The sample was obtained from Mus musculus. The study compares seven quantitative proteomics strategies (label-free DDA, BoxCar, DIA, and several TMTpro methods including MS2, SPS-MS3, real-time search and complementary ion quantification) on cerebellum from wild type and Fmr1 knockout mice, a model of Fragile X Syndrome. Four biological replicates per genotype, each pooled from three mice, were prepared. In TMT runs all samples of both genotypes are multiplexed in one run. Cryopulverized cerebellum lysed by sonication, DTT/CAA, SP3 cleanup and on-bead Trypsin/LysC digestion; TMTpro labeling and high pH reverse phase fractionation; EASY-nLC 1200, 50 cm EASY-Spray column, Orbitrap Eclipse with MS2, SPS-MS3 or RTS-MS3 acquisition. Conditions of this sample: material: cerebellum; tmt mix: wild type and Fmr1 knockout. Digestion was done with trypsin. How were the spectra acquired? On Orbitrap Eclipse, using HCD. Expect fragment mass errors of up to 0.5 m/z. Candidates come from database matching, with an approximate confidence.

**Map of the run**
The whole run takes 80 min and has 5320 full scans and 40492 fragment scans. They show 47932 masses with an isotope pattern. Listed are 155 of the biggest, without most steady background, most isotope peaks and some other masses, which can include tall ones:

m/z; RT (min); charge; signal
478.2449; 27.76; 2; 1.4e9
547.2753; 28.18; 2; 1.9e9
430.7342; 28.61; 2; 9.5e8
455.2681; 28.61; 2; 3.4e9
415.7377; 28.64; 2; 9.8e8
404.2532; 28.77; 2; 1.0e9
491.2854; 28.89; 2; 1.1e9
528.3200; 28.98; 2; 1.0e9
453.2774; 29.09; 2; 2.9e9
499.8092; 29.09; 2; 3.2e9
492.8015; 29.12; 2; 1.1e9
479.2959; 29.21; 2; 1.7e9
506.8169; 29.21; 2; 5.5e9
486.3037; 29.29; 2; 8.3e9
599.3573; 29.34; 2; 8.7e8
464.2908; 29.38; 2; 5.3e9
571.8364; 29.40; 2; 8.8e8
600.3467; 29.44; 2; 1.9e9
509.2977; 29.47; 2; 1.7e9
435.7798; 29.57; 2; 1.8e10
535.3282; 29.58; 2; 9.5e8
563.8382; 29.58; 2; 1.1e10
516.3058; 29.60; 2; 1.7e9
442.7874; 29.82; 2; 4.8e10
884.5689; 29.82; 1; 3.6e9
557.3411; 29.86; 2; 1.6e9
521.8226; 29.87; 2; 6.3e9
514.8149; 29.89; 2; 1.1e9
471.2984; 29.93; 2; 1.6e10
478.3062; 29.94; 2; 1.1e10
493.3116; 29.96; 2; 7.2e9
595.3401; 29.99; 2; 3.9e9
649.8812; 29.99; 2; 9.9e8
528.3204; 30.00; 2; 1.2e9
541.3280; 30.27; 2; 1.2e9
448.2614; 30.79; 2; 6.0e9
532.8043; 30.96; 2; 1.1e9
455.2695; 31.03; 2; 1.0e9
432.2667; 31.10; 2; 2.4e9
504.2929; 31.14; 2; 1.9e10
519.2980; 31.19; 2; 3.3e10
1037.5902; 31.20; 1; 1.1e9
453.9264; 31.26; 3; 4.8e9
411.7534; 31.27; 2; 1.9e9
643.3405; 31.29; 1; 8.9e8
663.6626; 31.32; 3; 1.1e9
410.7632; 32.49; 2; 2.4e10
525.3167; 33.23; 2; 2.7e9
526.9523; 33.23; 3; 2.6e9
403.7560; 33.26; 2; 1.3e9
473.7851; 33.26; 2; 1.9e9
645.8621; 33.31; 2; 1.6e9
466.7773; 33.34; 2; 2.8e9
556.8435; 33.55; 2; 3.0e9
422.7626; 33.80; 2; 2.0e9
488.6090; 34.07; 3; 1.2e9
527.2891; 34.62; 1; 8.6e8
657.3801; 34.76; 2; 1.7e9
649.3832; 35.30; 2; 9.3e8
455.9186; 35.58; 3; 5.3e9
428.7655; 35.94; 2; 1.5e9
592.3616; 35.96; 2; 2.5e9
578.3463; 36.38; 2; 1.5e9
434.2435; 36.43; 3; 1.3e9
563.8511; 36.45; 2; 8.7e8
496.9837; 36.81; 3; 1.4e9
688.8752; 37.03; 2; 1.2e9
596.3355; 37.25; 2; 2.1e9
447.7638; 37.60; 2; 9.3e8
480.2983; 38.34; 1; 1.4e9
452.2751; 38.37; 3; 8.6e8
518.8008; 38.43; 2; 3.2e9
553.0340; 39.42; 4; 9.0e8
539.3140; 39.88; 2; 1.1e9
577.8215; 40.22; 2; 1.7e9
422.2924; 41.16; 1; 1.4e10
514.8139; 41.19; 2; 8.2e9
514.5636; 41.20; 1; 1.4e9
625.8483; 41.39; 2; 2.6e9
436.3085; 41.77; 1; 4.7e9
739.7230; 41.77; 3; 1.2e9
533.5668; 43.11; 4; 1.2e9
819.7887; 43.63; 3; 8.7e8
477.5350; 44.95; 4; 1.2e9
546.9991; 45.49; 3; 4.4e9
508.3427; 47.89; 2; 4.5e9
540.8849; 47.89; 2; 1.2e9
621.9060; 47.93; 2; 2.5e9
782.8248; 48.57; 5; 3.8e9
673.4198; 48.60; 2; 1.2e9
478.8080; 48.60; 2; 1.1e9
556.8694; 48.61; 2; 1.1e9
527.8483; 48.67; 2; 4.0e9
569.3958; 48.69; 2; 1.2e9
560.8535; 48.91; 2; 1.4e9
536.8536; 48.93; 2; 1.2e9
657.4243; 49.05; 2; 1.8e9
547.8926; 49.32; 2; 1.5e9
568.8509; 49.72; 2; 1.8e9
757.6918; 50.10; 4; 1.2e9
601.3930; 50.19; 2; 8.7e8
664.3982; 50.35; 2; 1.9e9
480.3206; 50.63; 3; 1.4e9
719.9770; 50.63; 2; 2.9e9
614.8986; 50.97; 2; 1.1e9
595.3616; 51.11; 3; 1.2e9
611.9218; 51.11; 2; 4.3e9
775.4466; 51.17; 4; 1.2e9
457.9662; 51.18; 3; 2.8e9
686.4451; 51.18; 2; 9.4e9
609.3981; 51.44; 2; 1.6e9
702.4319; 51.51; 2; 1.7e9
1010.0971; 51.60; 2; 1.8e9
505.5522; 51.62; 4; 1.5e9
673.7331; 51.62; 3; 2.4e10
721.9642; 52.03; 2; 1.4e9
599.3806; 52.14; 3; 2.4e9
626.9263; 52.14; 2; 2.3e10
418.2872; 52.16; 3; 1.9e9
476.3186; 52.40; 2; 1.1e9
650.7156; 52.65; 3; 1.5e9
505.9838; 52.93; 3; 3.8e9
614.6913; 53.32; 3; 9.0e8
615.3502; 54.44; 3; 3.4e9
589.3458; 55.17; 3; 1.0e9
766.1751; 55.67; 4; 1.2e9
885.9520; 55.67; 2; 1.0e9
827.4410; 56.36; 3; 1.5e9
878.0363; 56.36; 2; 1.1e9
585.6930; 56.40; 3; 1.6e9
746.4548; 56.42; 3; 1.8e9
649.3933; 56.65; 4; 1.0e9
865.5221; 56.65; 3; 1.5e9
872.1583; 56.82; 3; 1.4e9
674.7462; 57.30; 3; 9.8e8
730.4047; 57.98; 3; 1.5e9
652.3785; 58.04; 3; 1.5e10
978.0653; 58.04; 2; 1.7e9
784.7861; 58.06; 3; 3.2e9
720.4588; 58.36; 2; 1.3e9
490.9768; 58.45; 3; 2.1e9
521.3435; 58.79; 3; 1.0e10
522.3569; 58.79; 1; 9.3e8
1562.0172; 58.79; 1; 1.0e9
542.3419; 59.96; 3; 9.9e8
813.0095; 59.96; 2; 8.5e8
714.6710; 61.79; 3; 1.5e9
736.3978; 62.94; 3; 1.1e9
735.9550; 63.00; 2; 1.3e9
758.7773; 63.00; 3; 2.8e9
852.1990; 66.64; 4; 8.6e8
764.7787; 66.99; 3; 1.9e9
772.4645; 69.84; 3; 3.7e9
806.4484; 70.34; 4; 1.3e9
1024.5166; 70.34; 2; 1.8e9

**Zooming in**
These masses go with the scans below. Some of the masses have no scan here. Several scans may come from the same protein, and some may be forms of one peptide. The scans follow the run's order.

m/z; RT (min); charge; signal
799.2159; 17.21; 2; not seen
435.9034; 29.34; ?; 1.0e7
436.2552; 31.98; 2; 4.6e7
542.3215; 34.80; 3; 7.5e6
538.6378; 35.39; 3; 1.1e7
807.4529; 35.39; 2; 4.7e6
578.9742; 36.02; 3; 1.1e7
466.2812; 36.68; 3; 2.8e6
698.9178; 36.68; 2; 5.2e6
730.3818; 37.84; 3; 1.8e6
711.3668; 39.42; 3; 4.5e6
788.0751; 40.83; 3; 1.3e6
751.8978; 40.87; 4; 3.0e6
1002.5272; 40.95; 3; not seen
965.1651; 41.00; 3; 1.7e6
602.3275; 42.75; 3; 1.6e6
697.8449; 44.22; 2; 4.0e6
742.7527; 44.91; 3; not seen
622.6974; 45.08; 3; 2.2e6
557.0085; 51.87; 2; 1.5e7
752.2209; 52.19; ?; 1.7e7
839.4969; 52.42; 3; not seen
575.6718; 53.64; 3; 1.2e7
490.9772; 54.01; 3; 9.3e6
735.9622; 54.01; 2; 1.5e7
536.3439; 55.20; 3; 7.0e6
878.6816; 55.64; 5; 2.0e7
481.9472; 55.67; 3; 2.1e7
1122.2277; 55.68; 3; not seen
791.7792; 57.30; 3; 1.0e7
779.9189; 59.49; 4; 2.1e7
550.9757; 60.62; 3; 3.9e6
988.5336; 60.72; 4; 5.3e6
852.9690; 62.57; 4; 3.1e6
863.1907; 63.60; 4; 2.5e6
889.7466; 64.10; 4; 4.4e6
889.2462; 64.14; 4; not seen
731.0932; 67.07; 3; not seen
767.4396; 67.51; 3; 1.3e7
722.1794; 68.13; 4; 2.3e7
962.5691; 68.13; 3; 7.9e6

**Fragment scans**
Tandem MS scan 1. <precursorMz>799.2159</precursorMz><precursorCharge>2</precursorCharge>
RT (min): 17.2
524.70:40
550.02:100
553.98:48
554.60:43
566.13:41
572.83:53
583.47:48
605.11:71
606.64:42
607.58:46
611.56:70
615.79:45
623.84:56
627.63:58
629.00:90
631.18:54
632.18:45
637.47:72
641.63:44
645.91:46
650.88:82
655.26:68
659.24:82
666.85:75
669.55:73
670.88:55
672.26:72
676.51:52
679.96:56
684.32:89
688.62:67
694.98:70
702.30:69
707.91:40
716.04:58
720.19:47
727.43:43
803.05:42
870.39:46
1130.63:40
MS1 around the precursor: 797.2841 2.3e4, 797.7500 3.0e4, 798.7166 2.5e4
Ions assigned: none
Best candidate: no reliable match

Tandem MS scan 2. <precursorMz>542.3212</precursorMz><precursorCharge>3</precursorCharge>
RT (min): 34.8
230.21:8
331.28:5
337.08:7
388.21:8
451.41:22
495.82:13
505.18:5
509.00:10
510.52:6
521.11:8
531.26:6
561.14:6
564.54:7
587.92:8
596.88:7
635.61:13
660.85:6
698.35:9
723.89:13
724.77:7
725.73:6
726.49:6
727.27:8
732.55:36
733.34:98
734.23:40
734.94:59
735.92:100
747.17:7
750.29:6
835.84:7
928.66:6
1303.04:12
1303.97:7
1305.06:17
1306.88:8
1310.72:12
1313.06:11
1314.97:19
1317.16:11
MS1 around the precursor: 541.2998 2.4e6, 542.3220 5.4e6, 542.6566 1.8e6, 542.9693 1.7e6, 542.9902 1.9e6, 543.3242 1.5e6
Ions assigned: 451.41 = y1, 564.54 = y2, 635.61 = y3, 835.84 = y5, 561.14 = y7^2, 331.28 = b3^2, 495.82 = b6^2, 531.26 = b7^2, 587.92 = b8^2
Best candidate: [TMTpro]-AEREAEALK[TMTpro]
How sure: 90%
Source protein: Probable ATP-dependent RNA helicase DDX23 (Ddx23, D3Z0M9)

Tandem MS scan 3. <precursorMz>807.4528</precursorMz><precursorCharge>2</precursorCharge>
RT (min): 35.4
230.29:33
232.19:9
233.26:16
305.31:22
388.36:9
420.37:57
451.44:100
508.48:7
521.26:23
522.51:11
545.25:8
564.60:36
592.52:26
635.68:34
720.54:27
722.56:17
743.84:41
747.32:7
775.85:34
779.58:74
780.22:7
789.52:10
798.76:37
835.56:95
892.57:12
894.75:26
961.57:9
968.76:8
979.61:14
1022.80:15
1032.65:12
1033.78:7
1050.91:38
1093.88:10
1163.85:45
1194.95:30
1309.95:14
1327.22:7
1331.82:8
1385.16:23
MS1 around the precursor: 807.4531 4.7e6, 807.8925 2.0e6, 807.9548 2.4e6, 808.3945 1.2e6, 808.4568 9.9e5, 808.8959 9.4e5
Ions assigned: 451.44 = y1, 564.60 = y2, 635.68 = y3, 722.56 = y4, 779.58 = y5, 894.75 = y6, 1022.80 = y7, 1093.88 = y8, 1194.95 = y9, 420.37 = b1, 521.26 = b2, 592.52 = b3, 720.54 = b4, 835.56 = b5, 892.57 = b6, 979.61 = b7, 1050.91 = b8, 1163.85 = b9, 961.57 = b7-18, 1032.65 = b8-18, 798.76 = p-18^2
Best candidate: [TMTpro]-DTAQDGSAIK[TMTpro]
How sure: 99%
Source protein: RIKEN cDNA D430041D05 gene (D430041D05Rik, A0A2R8VKG2)

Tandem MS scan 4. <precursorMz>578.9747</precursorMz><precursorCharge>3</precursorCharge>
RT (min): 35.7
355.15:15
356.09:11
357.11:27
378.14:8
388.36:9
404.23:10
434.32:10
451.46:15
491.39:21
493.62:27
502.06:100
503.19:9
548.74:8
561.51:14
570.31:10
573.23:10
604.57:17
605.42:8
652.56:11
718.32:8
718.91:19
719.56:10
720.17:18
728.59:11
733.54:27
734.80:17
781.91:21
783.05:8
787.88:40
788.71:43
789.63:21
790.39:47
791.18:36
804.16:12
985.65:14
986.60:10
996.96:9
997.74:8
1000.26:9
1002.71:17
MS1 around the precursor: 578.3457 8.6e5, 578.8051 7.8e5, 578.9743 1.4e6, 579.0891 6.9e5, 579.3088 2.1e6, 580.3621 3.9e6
Ions assigned: 652.56 = y5, 1002.71 = y8, 502.06 = y8^2, 378.14 = y9^3, 491.39 = b2, 604.57 = b3, 733.54 = b4, 985.65 = y8-17, 573.23 = p-18^3, 605.42 = b3 iso1, 986.60 = y8-17 iso1
Best candidate: [TMTpro]-EGIEPPRESFNR
How sure: 95%
Source protein: mRNA (2'-O-methyladenosine-N(6)-)-methyltransferase (Pcif1, P59114)

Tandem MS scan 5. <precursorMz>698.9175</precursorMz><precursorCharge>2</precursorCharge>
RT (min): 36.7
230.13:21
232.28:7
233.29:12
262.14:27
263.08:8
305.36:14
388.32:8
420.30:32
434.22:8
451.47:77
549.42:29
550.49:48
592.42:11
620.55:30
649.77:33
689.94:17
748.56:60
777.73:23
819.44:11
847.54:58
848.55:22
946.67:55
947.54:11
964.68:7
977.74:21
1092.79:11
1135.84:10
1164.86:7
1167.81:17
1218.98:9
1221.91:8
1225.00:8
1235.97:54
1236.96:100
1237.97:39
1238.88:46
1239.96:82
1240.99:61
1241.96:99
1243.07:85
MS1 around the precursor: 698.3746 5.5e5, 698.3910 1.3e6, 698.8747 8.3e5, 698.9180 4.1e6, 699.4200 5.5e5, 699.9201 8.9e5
Ions assigned: 451.47 = y1, 550.49 = y2, 649.77 = y3, 777.73 = y4, 977.74 = y6, 420.30 = b1, 549.42 = b2, 620.55 = b3, 748.56 = b4, 847.54 = b5, 946.67 = b6, 592.42 = a3, 689.94 = p-18^2, 848.55 = b5 iso1, 947.54 = b6 iso1
Best candidate: [TMTpro]-DEAQVVK[TMTpro]
How sure: 99%
Source protein: ATP-binding cassette sub-family A member 2 (Abca2, P41234)

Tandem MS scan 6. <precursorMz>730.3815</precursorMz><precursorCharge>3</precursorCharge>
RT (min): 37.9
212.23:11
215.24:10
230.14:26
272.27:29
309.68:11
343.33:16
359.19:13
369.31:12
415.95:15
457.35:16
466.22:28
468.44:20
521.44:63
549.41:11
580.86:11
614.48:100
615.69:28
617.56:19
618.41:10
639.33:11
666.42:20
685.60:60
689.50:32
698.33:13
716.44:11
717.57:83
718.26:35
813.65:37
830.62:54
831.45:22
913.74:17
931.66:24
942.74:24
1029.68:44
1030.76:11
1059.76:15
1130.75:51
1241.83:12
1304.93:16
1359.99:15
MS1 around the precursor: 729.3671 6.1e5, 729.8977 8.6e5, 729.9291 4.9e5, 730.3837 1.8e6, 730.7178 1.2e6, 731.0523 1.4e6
Ions assigned: 272.27 = y2, 343.33 = y3, 614.48 = y6, 685.60 = y7, 813.65 = y8, 942.74 = y9, 1029.68 = y10, 1130.75 = y11, 521.44 = b2, 717.57 = b4, 830.62 = b5, 415.95 = b5^2, 931.66 = b6, 1059.76 = b7, 913.74 = b6-18, 831.45 = b5 iso1, 1030.76 = y10 iso1
Best candidate: [TMTpro]-SEPVLTQTSEQAPSSAPR
How sure: 99%
Source protein: Receptor-type tyrosine-protein phosphatase delta (Ptprd, Q64487)

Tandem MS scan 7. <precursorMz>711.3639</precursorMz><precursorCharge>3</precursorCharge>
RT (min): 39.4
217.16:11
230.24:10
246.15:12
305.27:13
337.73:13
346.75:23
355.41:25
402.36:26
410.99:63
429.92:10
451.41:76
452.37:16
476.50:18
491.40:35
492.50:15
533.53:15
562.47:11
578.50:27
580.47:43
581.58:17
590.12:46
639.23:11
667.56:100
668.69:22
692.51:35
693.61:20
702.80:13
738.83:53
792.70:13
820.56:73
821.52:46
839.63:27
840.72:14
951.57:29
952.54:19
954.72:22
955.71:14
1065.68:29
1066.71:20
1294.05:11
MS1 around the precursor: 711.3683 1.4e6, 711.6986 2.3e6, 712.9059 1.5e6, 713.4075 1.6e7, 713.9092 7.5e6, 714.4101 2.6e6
Ions assigned: 451.41 = y1, 580.47 = y2, 667.56 = y3, 839.63 = y5, 954.72 = y6, 491.40 = b2, 578.50 = b3, 692.51 = b4, 820.56 = b5, 410.99 = b5^2, 951.57 = b6, 476.50 = b6^2, 1065.68 = b7, 533.53 = b7^2, 590.12 = b8^2, 562.47 = y2-18, 452.37 = y1 iso1, 492.50 = b2 iso1, 581.58 = y2 iso1, 668.69 = y3 iso1, 693.61 = b4 iso1, 840.72 = y5 iso1, 952.54 = b6 iso1, 955.71 = y6 iso1, 1066.71 = b7 iso1
Best candidate: [TMTpro]-GESNQMNLDTASEK[TMTpro]
How sure: 99%
Source protein: E3 ubiquitin-protein ligase RING2 (Rnf2, Q9CQJ4)

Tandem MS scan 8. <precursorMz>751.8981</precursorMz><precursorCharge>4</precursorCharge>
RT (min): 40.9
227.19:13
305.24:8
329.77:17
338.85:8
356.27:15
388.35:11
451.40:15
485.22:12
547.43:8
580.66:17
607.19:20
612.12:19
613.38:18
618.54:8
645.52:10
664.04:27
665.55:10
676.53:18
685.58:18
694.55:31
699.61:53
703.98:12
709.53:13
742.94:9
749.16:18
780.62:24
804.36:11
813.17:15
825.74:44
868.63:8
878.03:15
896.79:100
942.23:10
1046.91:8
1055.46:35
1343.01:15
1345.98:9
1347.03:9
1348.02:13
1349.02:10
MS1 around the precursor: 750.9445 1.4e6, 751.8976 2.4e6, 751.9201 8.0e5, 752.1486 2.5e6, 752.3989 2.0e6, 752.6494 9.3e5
Ions assigned: 451.40 = y1, 580.66 = y2, 709.53 = y3, 780.62 = y4, 607.19 = y5^2, 664.04 = y6^2, 699.61 = y7^2, 749.16 = y8^2, 813.17 = y9^2, 942.23 = y11^2, 1055.46 = y13^2, 703.98 = y13^3, 694.55 = b4, 825.74 = b5, 676.53 = b4-18, 804.36 = y9-18^2 or b12^2, 896.79 = b6 or b14^2
Best candidate: [TMTpro]-SQSSMAPEEEQVANK[TMTpro]AEEK[TMTpro]
How sure: 99%
Source protein: SWI/SNF-related matrix-associated actin-dependent regulator of chromatin subfamily E member 1 (Smarce1, O54941)

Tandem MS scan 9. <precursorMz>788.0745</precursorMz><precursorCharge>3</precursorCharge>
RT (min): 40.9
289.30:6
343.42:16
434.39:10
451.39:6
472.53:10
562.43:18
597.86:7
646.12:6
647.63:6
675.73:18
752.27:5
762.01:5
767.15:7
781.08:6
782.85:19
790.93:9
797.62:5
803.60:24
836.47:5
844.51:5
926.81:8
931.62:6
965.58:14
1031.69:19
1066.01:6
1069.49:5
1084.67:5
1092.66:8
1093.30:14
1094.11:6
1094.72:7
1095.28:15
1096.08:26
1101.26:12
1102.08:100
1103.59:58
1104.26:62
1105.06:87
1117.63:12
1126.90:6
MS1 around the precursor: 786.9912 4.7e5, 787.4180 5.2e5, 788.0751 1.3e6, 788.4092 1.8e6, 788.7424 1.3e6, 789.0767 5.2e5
Ions assigned: 343.42 = y6^2, 472.53 = y8^2, 844.51 = y14^2, 434.39 = b1, 562.43 = b2, 803.60 = b4, 931.62 = b5, 646.12 = b8^2, 1094.72 = b16^2, 797.62 = y7-17, 647.63 = a3
Best candidate: [TMTpro]-EQLQQC[Carbamidomethyl]QAEEEAGLLRR
How sure: 99%
Source protein: Isoform 2 of Serine/threonine-protein kinase TAO2 (Taok2, Q6ZQ29-2) (or a close relative)

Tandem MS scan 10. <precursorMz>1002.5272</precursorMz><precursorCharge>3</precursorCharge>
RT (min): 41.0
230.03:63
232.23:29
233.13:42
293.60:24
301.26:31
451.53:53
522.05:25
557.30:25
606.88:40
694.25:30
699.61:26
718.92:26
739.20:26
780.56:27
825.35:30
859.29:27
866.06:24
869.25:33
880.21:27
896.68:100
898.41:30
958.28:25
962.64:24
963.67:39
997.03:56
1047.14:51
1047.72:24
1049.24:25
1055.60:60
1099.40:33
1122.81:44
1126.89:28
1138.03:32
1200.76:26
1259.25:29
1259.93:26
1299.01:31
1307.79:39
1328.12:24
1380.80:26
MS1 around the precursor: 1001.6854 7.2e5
Ions assigned: 451.53 = y1, 780.56 = y4, 606.88 = y5^2, 699.61 = y7^2, 694.25 = b4, 825.35 = b5, 896.68 = b6, 1122.81 = b8, 1380.80 = b10, 866.06 = y18-18^3
Best candidate: [TMTpro]-SQSSMAPEEEQVANK[TMTpro]AEEK[TMTpro] isolated at M+1
How sure: 70%
Next best: [TMTpro]-SQSSMAPEEEQ[Deamidated]VANK[TMTpro]AEEK[TMTpro], 10%; [TMTpro]-SQSSMAPEEEQVAN[Deamidated]K[TMTpro]AEEK[TMTpro], 10%
Source protein: SWI/SNF-related matrix-associated actin-dependent regulator of chromatin subfamily E member 1 (Smarce1, O54941)

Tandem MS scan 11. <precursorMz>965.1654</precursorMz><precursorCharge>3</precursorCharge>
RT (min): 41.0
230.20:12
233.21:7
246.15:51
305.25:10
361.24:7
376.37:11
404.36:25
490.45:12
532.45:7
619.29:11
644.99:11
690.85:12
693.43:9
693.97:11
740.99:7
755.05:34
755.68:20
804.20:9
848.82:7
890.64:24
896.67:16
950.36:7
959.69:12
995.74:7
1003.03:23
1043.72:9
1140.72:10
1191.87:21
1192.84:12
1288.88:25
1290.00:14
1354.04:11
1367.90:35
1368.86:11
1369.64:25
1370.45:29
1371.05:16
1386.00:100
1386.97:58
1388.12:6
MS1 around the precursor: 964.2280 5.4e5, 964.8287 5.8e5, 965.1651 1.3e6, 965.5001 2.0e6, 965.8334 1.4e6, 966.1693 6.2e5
Ions assigned: 361.24 = y3, 490.45 = y4, 619.29 = y5, 896.67 = y7, 995.74 = y8, 1191.87 = y10, 1288.88 = y11, 644.99 = y11^2, 1386.00 = y12, 693.43 = y12^2, 404.36 = b1, 532.45 = b2, 890.64 = b5, 690.85 = b7^2, 755.05 = b8^2, 950.36 = b12^2, 376.37 = a1, 1192.84 = y10 iso1, 1290.00 = y11 iso1, 1386.97 = y12 iso1
Best candidate: [TMTpro]-VQENDGK[TMTpro]EPPPVVNYEEDAR
How sure: 99%
Source protein: Tyrosine-protein kinase Fer (Fer, P70451)

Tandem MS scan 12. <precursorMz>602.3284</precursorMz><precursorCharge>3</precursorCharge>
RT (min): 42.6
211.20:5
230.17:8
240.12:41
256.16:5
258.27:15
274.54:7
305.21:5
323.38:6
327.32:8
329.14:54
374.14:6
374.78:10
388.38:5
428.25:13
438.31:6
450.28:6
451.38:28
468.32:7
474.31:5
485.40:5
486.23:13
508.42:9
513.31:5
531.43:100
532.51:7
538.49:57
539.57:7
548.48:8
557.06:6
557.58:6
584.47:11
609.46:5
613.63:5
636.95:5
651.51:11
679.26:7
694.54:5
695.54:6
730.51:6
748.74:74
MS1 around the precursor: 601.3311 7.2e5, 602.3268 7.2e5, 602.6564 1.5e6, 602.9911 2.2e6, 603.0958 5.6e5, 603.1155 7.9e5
Ions assigned: 451.38 = y1, 538.49 = y2, 651.51 = y3, 748.74 = y4, 374.78 = y4^2, 258.27 = b2, 329.14 = b3, 428.25 = b4, 240.12 = b2-18, 230.17 = a2, 539.57 = y2 iso1
Best candidate: [Acetyl]-SQAVQTNGTQPLSK[TMTpro]
How sure: 90%
Source protein: E3 ubiquitin-protein ligase RING2 (Rnf2, Q9CQJ4)

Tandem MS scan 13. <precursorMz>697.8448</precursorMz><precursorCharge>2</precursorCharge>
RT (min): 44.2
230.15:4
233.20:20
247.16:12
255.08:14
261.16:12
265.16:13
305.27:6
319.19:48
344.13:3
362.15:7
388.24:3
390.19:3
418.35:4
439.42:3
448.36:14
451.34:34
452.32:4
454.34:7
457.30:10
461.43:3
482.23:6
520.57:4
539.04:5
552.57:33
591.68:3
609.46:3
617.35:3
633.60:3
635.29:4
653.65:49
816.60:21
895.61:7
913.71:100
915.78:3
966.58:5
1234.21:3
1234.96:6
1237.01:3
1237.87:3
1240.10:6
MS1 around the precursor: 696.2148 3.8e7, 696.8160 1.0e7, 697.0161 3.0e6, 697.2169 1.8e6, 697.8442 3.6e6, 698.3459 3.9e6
Ions assigned: 451.34 = y1, 552.57 = y2, 653.65 = y3, 816.60 = y4, 913.71 = y5, 457.30 = y5^2, 539.04 = y6^2, 319.19 = b2, 482.23 = b3, 895.61 = y5-18, 448.36 = y5-18^2, 454.34 = a3, 452.32 = y1 iso1
Best candidate: [Acetyl]-M[Oxidation]EYPYTTK[TMTpro]
How sure: 99%
Source protein: Protein ABHD1 (Abhd1, Q9QZC8)

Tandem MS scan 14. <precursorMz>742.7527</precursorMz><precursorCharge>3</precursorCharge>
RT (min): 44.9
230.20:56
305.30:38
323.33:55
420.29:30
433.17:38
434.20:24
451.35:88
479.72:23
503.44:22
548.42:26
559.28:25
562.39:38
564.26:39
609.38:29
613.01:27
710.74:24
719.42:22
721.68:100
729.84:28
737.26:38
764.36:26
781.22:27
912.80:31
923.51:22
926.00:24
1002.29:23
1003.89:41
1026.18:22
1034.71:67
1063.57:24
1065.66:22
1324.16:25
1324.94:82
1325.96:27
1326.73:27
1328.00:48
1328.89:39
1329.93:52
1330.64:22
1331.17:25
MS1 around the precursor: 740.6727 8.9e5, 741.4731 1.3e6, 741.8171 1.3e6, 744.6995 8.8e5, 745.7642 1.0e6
Ions assigned: none
Best candidate: no peptide assigned

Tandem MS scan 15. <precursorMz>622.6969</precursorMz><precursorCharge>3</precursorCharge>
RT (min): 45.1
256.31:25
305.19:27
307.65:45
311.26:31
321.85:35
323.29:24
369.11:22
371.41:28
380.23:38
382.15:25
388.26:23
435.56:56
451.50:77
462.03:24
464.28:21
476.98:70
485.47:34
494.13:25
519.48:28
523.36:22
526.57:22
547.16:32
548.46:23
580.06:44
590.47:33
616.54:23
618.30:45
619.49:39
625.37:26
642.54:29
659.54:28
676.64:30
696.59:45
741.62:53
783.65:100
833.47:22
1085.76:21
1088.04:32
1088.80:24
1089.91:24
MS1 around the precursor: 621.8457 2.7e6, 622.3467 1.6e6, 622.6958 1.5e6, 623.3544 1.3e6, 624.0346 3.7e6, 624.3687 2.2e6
Ions assigned: 451.50 = y1, 696.59 = y4, 783.65 = y5, 642.54 = b3, 321.85 = b3^2, 741.62 = b4, 371.41 = b4^2, 435.56 = b5^2, 476.98 = b6-18^2
Best candidate: [TMTpro]-HSLVQTLSGGMK[TMTpro]
How sure: 98%
Source protein: ATP-binding cassette sub-family A member 2 (Abca2, P41234)

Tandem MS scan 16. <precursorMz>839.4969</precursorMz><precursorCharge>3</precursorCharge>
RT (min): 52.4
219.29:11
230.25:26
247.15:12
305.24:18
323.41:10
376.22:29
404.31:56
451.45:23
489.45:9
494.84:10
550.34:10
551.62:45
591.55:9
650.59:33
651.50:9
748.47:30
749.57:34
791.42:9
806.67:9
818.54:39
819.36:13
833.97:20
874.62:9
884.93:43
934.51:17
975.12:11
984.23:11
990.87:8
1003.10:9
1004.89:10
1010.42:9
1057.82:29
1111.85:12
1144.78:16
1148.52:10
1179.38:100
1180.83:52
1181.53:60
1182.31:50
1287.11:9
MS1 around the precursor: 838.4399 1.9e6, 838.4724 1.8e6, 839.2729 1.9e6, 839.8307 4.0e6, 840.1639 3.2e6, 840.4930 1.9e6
Ions assigned: 451.45 = y1, 791.42 = y11^2, 934.51 = y14^2, 404.31 = b1, 551.62 = b2, 650.59 = b3, 749.57 = b4, 806.67 = b5, 884.93 = y13^2 or b13^2, 833.97 = p-18^3
Best candidate: [TMTpro]-VFVVGESYTVVQRPSLK[TMTpro]
How sure: 99%
Source protein: Inositol-tetrakisphosphate 1-kinase (Itpk1, Q8BYN3)

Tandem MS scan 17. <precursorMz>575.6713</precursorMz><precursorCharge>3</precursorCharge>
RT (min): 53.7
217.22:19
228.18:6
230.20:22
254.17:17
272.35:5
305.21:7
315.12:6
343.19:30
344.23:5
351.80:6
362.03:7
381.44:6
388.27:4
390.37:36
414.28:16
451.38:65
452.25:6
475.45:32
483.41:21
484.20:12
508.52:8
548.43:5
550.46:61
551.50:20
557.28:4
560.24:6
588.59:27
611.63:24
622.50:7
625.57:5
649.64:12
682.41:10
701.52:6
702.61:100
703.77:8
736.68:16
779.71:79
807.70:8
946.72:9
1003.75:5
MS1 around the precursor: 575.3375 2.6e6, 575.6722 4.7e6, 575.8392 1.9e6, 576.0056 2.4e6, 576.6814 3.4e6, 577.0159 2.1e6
Ions assigned: 451.38 = y1, 611.63 = y2, 779.71 = y4, 390.37 = y4^2, 475.45 = b2, 588.59 = b3, 702.61 = b4, 946.72 = b6, 682.41 = y3 or y9^2, 452.25 = y1 iso1, 703.77 = b4 iso1
Best candidate: [TMTpro]-GIINPFPAC[Carbamidomethyl]K[TMTpro]
How sure: 99%
Source protein: Kinesin-like protein KIF21A (Kif21a, Q9QXL2)

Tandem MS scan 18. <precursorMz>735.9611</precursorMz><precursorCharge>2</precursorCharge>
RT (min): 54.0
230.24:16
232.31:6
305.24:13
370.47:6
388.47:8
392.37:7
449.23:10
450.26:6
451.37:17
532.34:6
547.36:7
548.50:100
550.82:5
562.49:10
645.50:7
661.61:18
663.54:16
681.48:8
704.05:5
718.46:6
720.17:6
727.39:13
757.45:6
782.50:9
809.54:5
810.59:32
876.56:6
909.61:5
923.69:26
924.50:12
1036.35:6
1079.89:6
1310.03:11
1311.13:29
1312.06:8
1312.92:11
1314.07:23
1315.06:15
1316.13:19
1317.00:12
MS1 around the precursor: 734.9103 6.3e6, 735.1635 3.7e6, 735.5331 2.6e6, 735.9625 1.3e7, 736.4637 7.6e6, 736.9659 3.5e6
Ions assigned: 451.37 = y1, 548.50 = y2, 661.61 = y3, 909.61 = y5, 1079.89 = y7, 392.37 = b1, 449.23 = b2, 562.49 = b3, 663.54 = b4, 810.59 = b5, 923.69 = b6, 645.50 = b4-18, 782.50 = a5, 727.39 = p-18^2, 924.50 = b6 iso1
Best candidate: [TMTpro]-SGLTFLPK[TMTpro]
How sure: 99%
Source protein: GPI inositol-deacylase (Pgap1, Q3UUQ7)

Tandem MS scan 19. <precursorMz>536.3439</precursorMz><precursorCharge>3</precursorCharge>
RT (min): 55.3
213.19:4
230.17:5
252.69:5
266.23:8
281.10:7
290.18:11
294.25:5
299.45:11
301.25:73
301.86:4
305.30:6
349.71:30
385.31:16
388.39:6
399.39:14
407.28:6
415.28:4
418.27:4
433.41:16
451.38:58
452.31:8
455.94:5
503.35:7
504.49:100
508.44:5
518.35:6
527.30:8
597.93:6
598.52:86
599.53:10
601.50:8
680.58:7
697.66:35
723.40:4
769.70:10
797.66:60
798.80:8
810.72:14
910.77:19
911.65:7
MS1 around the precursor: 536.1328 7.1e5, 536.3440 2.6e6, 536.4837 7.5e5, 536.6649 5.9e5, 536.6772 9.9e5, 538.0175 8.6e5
Ions assigned: 451.38 = y1, 598.52 = y2, 697.66 = y3, 349.71 = y3^2, 910.77 = b5, 455.94 = b5^2, 433.41 = y1-18, 680.58 = y3-17, 452.31 = y1 iso1, 599.53 = y2 iso1, 911.65 = b5 iso1
Best candidate: [TMTpro]-LLELHVFK[TMTpro]
How sure: 25%
Next best: [TMTpro]-LLEHLVFK[TMTpro], 5%
Source protein: Piezo-type mechanosensitive ion channel component 1 (Piezo1, E2JF22), if the peptide is right

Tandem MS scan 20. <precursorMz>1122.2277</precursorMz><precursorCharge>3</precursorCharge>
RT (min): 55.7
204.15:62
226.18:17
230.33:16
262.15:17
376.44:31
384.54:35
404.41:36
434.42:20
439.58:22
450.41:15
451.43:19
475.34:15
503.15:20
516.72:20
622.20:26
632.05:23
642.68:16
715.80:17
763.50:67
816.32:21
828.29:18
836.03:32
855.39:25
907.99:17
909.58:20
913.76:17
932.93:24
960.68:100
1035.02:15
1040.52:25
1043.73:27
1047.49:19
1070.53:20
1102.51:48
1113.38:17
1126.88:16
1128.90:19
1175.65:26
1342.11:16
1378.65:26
Ions assigned: none
Best candidate: no peptide assigned

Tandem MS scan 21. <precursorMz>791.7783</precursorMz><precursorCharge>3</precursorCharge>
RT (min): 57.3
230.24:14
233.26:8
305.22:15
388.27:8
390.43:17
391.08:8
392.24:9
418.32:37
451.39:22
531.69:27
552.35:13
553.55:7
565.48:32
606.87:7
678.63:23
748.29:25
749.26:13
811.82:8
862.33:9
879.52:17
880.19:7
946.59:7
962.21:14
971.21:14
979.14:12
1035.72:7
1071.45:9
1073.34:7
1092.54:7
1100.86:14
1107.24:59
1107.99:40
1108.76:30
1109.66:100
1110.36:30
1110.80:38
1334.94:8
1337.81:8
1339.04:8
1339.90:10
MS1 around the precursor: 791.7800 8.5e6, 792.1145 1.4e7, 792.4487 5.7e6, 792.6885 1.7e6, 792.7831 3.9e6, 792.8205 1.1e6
Ions assigned: 451.39 = y1, 565.48 = y2, 879.52 = y4, 418.32 = b1, 531.69 = b2, 678.63 = b3, 388.27 = b4^2, 552.35 = b7^2, 748.29 = b10^2, 962.21 = b13^2, 390.43 = a1
Best candidate: [TMTpro]-ILFPGRDYIDQWNK[TMTpro]
How sure: 99%
Source protein: Mitogen-activated protein kinase 8 (Mapk8, Q91Y86)

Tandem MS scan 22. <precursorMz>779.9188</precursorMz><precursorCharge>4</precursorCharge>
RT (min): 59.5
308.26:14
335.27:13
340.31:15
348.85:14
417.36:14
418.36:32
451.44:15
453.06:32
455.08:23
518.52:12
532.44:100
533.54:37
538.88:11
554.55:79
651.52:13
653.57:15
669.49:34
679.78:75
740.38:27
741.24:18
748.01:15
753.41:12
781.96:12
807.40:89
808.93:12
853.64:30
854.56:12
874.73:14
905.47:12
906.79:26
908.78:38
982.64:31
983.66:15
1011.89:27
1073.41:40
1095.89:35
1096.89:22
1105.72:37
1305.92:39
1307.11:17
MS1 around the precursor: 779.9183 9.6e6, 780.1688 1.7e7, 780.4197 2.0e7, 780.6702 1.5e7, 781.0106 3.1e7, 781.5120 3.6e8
Ions assigned: 417.36 = y3, 554.55 = y4, 669.49 = y5, 335.27 = y5^2, 740.38 = y6, 853.64 = y7, 982.64 = y8, 1095.89 = y9, 1305.92 = y11, 653.57 = y11^2, 807.40 = y14^2, 418.36 = b1, 532.44 = b2, 679.78 = b3, 908.78 = b5, 455.08 = b5^2, 906.79 = b14^2, 1011.89 = b16^2, 651.52 = a3 or y5-18, 533.54 = b2 iso1, 854.56 = y7 iso1, 983.66 = y8 iso1, 1096.89 = y9 iso1, 1307.11 = y11 iso1
Best candidate: [TMTpro]-LNFQTPGM[Oxidation]ASHPPIPILELADHIER
How sure: 98%
Source protein: Receptor-type tyrosine-protein phosphatase delta (Ptprd, Q64487)

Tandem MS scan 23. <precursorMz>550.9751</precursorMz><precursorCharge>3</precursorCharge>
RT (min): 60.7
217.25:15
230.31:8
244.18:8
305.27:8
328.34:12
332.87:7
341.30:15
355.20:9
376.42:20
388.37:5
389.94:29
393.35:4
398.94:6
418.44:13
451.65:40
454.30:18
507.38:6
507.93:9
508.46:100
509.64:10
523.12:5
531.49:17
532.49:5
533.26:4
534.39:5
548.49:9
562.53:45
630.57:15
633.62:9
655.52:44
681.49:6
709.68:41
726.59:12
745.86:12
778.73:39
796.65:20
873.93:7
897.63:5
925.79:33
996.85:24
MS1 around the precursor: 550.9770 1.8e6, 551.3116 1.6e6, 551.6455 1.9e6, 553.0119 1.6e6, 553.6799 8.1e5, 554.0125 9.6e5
Ions assigned: 451.65 = y1, 508.46 = y2, 655.52 = y3, 328.34 = y3^2, 726.59 = y4, 376.42 = b1, 562.53 = b2, 709.68 = b3, 796.65 = b4, 398.94 = b4^2, 925.79 = b5, 996.85 = b6, 389.94 = b4-18^2, 534.39 = a2, 681.49 = a3, 509.64 = y2 iso1
Best candidate: [TMTpro]-AWFSEAFGK[TMTpro]
How sure: 99%
Source protein: Apolipoprotein C-I (Apoc1, P34928)

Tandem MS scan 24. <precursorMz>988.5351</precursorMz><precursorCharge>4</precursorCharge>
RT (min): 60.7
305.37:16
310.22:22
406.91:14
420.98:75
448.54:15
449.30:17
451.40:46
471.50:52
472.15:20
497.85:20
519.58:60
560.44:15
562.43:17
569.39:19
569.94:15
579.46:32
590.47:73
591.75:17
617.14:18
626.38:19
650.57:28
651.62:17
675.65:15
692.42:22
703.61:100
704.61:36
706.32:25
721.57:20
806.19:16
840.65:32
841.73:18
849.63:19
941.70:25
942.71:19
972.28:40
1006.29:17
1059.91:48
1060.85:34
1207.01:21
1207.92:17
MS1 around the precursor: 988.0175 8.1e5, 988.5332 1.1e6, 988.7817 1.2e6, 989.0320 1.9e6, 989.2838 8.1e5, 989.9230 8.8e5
Ions assigned: 451.40 = y1, 579.46 = y2, 650.57 = y3, 721.57 = y4, 849.63 = y5, 1059.91 = y7, 1207.01 = y8, 806.19 = y12^2, 519.58 = b2, 590.47 = b3, 703.61 = b4, 840.65 = b5, 420.98 = b5^2, 941.70 = b6, 471.50 = b6^2, 569.39 = b8^2, 706.32 = b10^2, 562.43 = a3 or y2-17, 704.61 = b4 iso1, 841.73 = b5 iso1, 1060.85 = y7 iso1, 1207.92 = y8 iso1
Best candidate: [TMTpro]-VDAIHTPVLC[Carbamidomethyl]LNAADDPFSPVHAFPLQAAQK[TMTpro]
How sure: 99%
Source protein: Protein ABHD1 (Abhd1, Q9QZC8)

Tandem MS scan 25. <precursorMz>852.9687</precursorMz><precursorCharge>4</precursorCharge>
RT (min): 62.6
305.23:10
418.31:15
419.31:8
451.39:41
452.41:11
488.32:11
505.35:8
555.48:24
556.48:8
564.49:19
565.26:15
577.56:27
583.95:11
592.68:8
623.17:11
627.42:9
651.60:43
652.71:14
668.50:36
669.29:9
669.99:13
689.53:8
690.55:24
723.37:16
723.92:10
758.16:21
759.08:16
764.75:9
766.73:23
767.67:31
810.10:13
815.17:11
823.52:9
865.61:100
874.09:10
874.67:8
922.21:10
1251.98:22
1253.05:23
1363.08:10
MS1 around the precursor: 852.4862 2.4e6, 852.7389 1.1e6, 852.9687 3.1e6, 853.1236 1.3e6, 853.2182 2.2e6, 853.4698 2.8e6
Ions assigned: 451.39 = y1, 564.49 = y2, 651.60 = y3, 418.31 = b1, 555.48 = b2, 668.50 = b3, 723.37 = b9^2, 592.68 = b7-18^2, 766.73 = y12-18^2 or b10^2, 452.41 = y1 iso1, 556.48 = b2 iso1, 652.71 = y3 iso1
Best candidate: [TMTpro]-LHIPWSYEDSLTIAQVPSSTDISLK[TMTpro]
How sure: 99%
Source protein: GPI inositol-deacylase (Pgap1, Q3UUQ7)

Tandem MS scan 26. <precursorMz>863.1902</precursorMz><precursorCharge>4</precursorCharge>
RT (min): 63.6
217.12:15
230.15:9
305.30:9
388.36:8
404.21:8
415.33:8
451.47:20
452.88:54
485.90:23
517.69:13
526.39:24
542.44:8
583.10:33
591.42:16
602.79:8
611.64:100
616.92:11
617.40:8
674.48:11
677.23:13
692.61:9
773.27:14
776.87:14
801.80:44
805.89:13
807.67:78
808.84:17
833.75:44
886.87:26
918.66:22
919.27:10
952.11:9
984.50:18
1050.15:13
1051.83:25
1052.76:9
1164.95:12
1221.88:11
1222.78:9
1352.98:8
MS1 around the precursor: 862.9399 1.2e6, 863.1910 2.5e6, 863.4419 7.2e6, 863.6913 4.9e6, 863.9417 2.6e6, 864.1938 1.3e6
Ions assigned: 451.47 = y1, 776.87 = y8^2, 833.75 = y10^2, 918.66 = y12^2, 984.50 = y13^2, 591.42 = b3, 692.61 = b4, 807.67 = b5, 404.21 = b5^2, 452.88 = b6^2, 1051.83 = b7, 1164.95 = b8, 583.10 = b8^2, 1221.88 = b9, 611.64 = b9^2, 1352.98 = b10, 677.23 = b10^2, 674.48 = b4-18 or y6^2, 808.84 = b5 iso1, 1052.76 = b7 iso1, 1222.78 = b9 iso1
Best candidate: [TMTpro]-TGQTDPFLGMMMGLGGGM[Oxidation]DFDSK[TMTpro]K[TMTpro]
How sure: 90%
Source protein: NAD-dependent protein deacetylase sirtuin-2 (Sirt2, Q8VDQ8)

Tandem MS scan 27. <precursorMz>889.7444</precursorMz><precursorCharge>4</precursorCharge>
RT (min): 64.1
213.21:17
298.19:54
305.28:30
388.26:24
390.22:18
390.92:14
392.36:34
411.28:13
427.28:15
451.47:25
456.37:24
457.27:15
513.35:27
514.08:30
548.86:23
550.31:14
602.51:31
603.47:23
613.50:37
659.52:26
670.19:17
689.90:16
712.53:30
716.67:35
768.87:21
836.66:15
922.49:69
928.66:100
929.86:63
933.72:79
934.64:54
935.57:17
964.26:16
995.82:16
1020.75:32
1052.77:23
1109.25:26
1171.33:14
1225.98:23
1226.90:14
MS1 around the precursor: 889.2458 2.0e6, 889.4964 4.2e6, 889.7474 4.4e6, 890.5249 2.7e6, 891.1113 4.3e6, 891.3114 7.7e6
Ions assigned: 456.37 = y4, 836.66 = y8, 933.72 = y9, 768.87 = y12^2, 922.49 = y15^2, 995.82 = y16^2, 392.36 = b1, 602.51 = b3, 659.52 = b4, 716.67 = b5, 613.50 = b10^2, 670.19 = b11^2, 928.66 = b7 or b16^2, 934.64 = y9 iso1
Best candidate: [TMTpro]-SPLGGPDPAELLLM[Oxidation]GSYLGK[TMTpro]PGPPEPALR isolated at M+2
How sure: 90%
Source protein: Nuclear envelope pore membrane protein POM 121 (Pom121, Q8K3Z9)

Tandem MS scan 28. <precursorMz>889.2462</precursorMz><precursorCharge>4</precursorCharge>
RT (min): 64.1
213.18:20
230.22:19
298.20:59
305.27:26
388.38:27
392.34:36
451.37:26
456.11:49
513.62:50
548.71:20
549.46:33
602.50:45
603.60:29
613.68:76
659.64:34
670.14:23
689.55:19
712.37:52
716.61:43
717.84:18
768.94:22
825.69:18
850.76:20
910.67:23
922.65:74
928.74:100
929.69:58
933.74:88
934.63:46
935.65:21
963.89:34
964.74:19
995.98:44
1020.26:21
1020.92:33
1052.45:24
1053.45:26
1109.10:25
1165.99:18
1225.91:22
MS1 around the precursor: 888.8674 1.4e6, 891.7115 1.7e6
Ions assigned: 933.74 = y9, 712.37 = y11^2, 768.94 = y12^2, 995.98 = y16^2, 1052.45 = y17^2, 1109.10 = y18^2, 392.34 = b1, 602.50 = b3, 659.64 = b4, 716.61 = b5, 513.62 = b8^2, 1225.91 = b10, 613.68 = b10^2, 670.14 = b11^2, 910.67 = b7-18, 928.74 = b7 or b16^2, 934.63 = y9 iso1
Best candidate: [TMTpro]-SPLGGPDPAELLLM[Oxidation]GSYLGK[TMTpro]PGPPEPALR
How sure: 90%
Source protein: Nuclear envelope pore membrane protein POM 121 (Pom121, Q8K3Z9)

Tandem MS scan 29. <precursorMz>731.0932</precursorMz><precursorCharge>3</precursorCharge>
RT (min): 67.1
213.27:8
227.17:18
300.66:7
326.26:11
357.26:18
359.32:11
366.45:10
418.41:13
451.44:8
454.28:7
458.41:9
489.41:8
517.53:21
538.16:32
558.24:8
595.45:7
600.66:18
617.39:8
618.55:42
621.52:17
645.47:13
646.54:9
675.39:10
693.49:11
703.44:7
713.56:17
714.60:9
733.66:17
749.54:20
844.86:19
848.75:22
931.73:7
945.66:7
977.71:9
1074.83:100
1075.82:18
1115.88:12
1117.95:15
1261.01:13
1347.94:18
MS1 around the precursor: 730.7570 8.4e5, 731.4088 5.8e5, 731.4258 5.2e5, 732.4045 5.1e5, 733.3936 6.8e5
Ions assigned: 359.32 = y3, 458.41 = y4, 621.52 = y5, 749.54 = y6, 848.75 = y7, 977.71 = y8, 1074.83 = y9, 538.16 = y9^2, 1261.01 = y11, 1347.94 = y12, 418.41 = b1, 517.53 = b2, 618.55 = b3, 844.86 = b5, 931.73 = b6, 1117.95 = b8, 600.66 = b3-18, 366.45 = b4^2 or y6-18^2, 489.41 = y8^2 or a2, 1075.82 = y9 iso1
Best candidate: [TMTpro]-LVTLLSGEPEVQYVALR
How sure: 99%
Source protein: AP-2 complex subunit beta (Ap2b1, Q9DBG3)

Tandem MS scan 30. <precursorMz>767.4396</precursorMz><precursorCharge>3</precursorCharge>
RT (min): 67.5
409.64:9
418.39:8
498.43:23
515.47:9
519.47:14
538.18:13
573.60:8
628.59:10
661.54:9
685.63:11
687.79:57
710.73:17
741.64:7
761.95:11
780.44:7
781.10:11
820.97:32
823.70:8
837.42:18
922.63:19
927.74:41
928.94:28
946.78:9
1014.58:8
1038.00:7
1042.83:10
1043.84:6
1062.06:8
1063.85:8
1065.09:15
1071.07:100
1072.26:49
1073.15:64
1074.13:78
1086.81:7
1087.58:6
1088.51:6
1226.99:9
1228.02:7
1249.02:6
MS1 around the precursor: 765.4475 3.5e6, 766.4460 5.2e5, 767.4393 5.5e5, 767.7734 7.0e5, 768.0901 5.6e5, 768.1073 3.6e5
Ions assigned: 515.47 = y5, 628.59 = y6, 741.64 = y7, 927.74 = y8, 1042.83 = y9, 1226.99 = y11, 418.39 = b1, 661.54 = b3, 409.64 = b4^2, 538.18 = b6^2, 573.60 = b7^2, 687.79 = b9^2, 780.44 = b10^2, 837.42 = b11^2, 1063.85 = b16^2, 498.43 = y5-17, 1043.84 = y9 iso1, 1228.02 = y11 iso1
Best candidate: [TMTpro]-IQDRQEAIDWLLGLAVR
How sure: 99%
Source protein: RNA transcription, translation and transport factor protein (RTRAF, Q9CQE8)

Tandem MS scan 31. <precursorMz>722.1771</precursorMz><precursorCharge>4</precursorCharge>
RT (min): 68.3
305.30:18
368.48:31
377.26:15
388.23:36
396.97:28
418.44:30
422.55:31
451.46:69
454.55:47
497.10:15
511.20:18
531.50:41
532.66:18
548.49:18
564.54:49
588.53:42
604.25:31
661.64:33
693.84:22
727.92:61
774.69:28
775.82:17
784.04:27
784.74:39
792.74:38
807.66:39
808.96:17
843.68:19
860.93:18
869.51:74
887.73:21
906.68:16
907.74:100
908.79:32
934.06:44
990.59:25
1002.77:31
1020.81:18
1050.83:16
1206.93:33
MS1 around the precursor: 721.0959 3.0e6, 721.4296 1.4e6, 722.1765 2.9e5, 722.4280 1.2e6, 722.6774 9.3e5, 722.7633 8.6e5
Ions assigned: 451.46 = y1, 564.54 = y2, 807.66 = y4, 906.68 = y5, 784.04 = y8^2, 869.51 = y10^2, 934.06 = y11^2, 418.44 = b1, 531.50 = b2, 588.53 = b3, 396.97 = b5^2, 907.74 = b6, 1020.81 = b7, 604.25 = b9^2, 774.69 = b12^2, 990.59 = b13^2 or y12^2, 532.66 = b2 iso1, 908.79 = b6 iso1
Best candidate: [TMTpro]-LLGM[Oxidation]GDIEGLIDK[TMTpro]VNELK[TMTpro]
How sure: 99%
Source protein: Signal recognition particle subunit SRP54 (Srp54, P14576)

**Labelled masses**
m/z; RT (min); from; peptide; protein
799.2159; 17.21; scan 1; unknown; -
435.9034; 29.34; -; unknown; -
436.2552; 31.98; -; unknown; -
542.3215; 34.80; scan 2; [TMTpro]-AEREAEALK[TMTpro]; Ddx23
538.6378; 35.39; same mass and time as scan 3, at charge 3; [TMTpro]-DTAQDGSAIK[TMTpro]; RIKEN cDNA D430041D05 gene (A0A2R8VKG2)
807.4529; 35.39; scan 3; [TMTpro]-DTAQDGSAIK[TMTpro]; RIKEN cDNA D430041D05 gene (A0A2R8VKG2)
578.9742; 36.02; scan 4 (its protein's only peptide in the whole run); [TMTpro]-EGIEPPRESFNR; Pcif1 (rests on one peptide)
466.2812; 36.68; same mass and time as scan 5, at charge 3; [TMTpro]-DEAQVVK[TMTpro]; Abca2
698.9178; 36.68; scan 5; [TMTpro]-DEAQVVK[TMTpro]; Abca2
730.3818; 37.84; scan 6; [TMTpro]-SEPVLTQTSEQAPSSAPR; Ptprd
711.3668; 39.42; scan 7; [TMTpro]-GESNQMNLDTASEK[TMTpro]; Rnf2
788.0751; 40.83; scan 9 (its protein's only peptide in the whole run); [TMTpro]-EQLQQC[Carbamidomethyl]QAEEEAGLLRR; Taok2 (or a close relative) (rests on one peptide)
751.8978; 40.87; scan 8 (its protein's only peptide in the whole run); [TMTpro]-SQSSMAPEEEQVANK[TMTpro]AEEK[TMTpro]; Smarce1 (rests on one peptide)
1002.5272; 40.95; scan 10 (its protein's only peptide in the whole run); [TMTpro]-SQSSMAPEEEQVANK[TMTpro]AEEK[TMTpro] isolated at M+1 (modification uncertain); Smarce1 (rests on one peptide)
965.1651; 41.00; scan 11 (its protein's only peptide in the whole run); [TMTpro]-VQENDGK[TMTpro]EPPPVVNYEEDAR; Fer (rests on one peptide)
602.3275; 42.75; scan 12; [Acetyl]-SQAVQTNGTQPLSK[TMTpro]; Rnf2
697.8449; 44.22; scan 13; [Acetyl]-M[Oxidation]EYPYTTK[TMTpro]; Abhd1
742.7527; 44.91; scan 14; unknown; -
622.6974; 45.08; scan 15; [TMTpro]-HSLVQTLSGGMK[TMTpro]; Abca2
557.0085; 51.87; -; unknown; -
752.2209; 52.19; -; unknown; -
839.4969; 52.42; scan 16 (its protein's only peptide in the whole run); [TMTpro]-VFVVGESYTVVQRPSLK[TMTpro]; Itpk1 (rests on one peptide)
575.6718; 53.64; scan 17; [TMTpro]-GIINPFPAC[Carbamidomethyl]K[TMTpro]; Kif21a
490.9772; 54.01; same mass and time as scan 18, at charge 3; [TMTpro]-SGLTFLPK[TMTpro]; Pgap1
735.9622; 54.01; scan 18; [TMTpro]-SGLTFLPK[TMTpro]; Pgap1
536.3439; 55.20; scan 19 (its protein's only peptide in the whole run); [TMTpro]-LLELHVFK[TMTpro] (only a guess); Piezo1, if the peptide is right (rests on one peptide)
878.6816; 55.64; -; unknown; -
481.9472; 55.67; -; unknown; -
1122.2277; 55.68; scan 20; unknown; -
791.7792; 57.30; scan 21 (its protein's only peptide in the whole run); [TMTpro]-ILFPGRDYIDQWNK[TMTpro]; Mapk8 (rests on one peptide)
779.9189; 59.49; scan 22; [TMTpro]-LNFQTPGM[Oxidation]ASHPPIPILELADHIER; Ptprd
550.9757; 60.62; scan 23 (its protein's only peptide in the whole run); [TMTpro]-AWFSEAFGK[TMTpro]; Apoc1 (rests on one peptide)
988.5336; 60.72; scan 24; [TMTpro]-VDAIHTPVLC[Carbamidomethyl]LNAADDPFSPVHAFPLQAAQK[TMTpro]; Abhd1
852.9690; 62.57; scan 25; [TMTpro]-LHIPWSYEDSLTIAQVPSSTDISLK[TMTpro]; Pgap1
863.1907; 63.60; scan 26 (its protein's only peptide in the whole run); [TMTpro]-TGQTDPFLGMMMGLGGGM[Oxidation]DFDSK[TMTpro]K[TMTpro]; Sirt2 (rests on one peptide)
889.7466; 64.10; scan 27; [TMTpro]-SPLGGPDPAELLLM[Oxidation]GSYLGK[TMTpro]PGPPEPALR isolated at M+2; Pom121
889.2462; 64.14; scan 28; [TMTpro]-SPLGGPDPAELLLM[Oxidation]GSYLGK[TMTpro]PGPPEPALR; Pom121
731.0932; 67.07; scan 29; [TMTpro]-LVTLLSGEPEVQYVALR; Ap2b1
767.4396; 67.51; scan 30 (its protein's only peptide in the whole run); [TMTpro]-IQDRQEAIDWLLGLAVR; RTRAF (rests on one peptide)
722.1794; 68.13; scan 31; [TMTpro]-LLGM[Oxidation]GDIEGLIDK[TMTpro]VNELK[TMTpro]; Srp54
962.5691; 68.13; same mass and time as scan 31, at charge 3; [TMTpro]-LLGM[Oxidation]GDIEGLIDK[TMTpro]VNELK[TMTpro]; Srp54

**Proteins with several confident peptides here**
- Scans 5 and 15: 2 peptides of ATP-binding cassette sub-family A member 2 (Abca2, P41234). These scans cover residues 1117-1128 and 2162-2168 of its 2434 residues.
- Scans 6 and 22: 2 peptides of Receptor-type tyrosine-protein phosphatase delta (Ptprd, Q64487). These scans cover residues 405-422 and 1324-1348 of its 1912 residues.
- Scans 7 and 12: 2 peptides of E3 ubiquitin-protein ligase RING2 (Rnf2, Q9CQJ4). These scans cover residues 2-15 and 276-289 of its 336 residues.
- Scans 13 and 24: 2 peptides of Protein ABHD1 (Abhd1, Q9QZC8). These scans cover residues 1-8 and 322-352 of its 412 residues.
- Scans 18 and 25: 2 peptides of GPI inositol-deacylase (Pgap1, Q3UUQ7). These scans cover residues 251-258 and 526-550 of its 922 residues.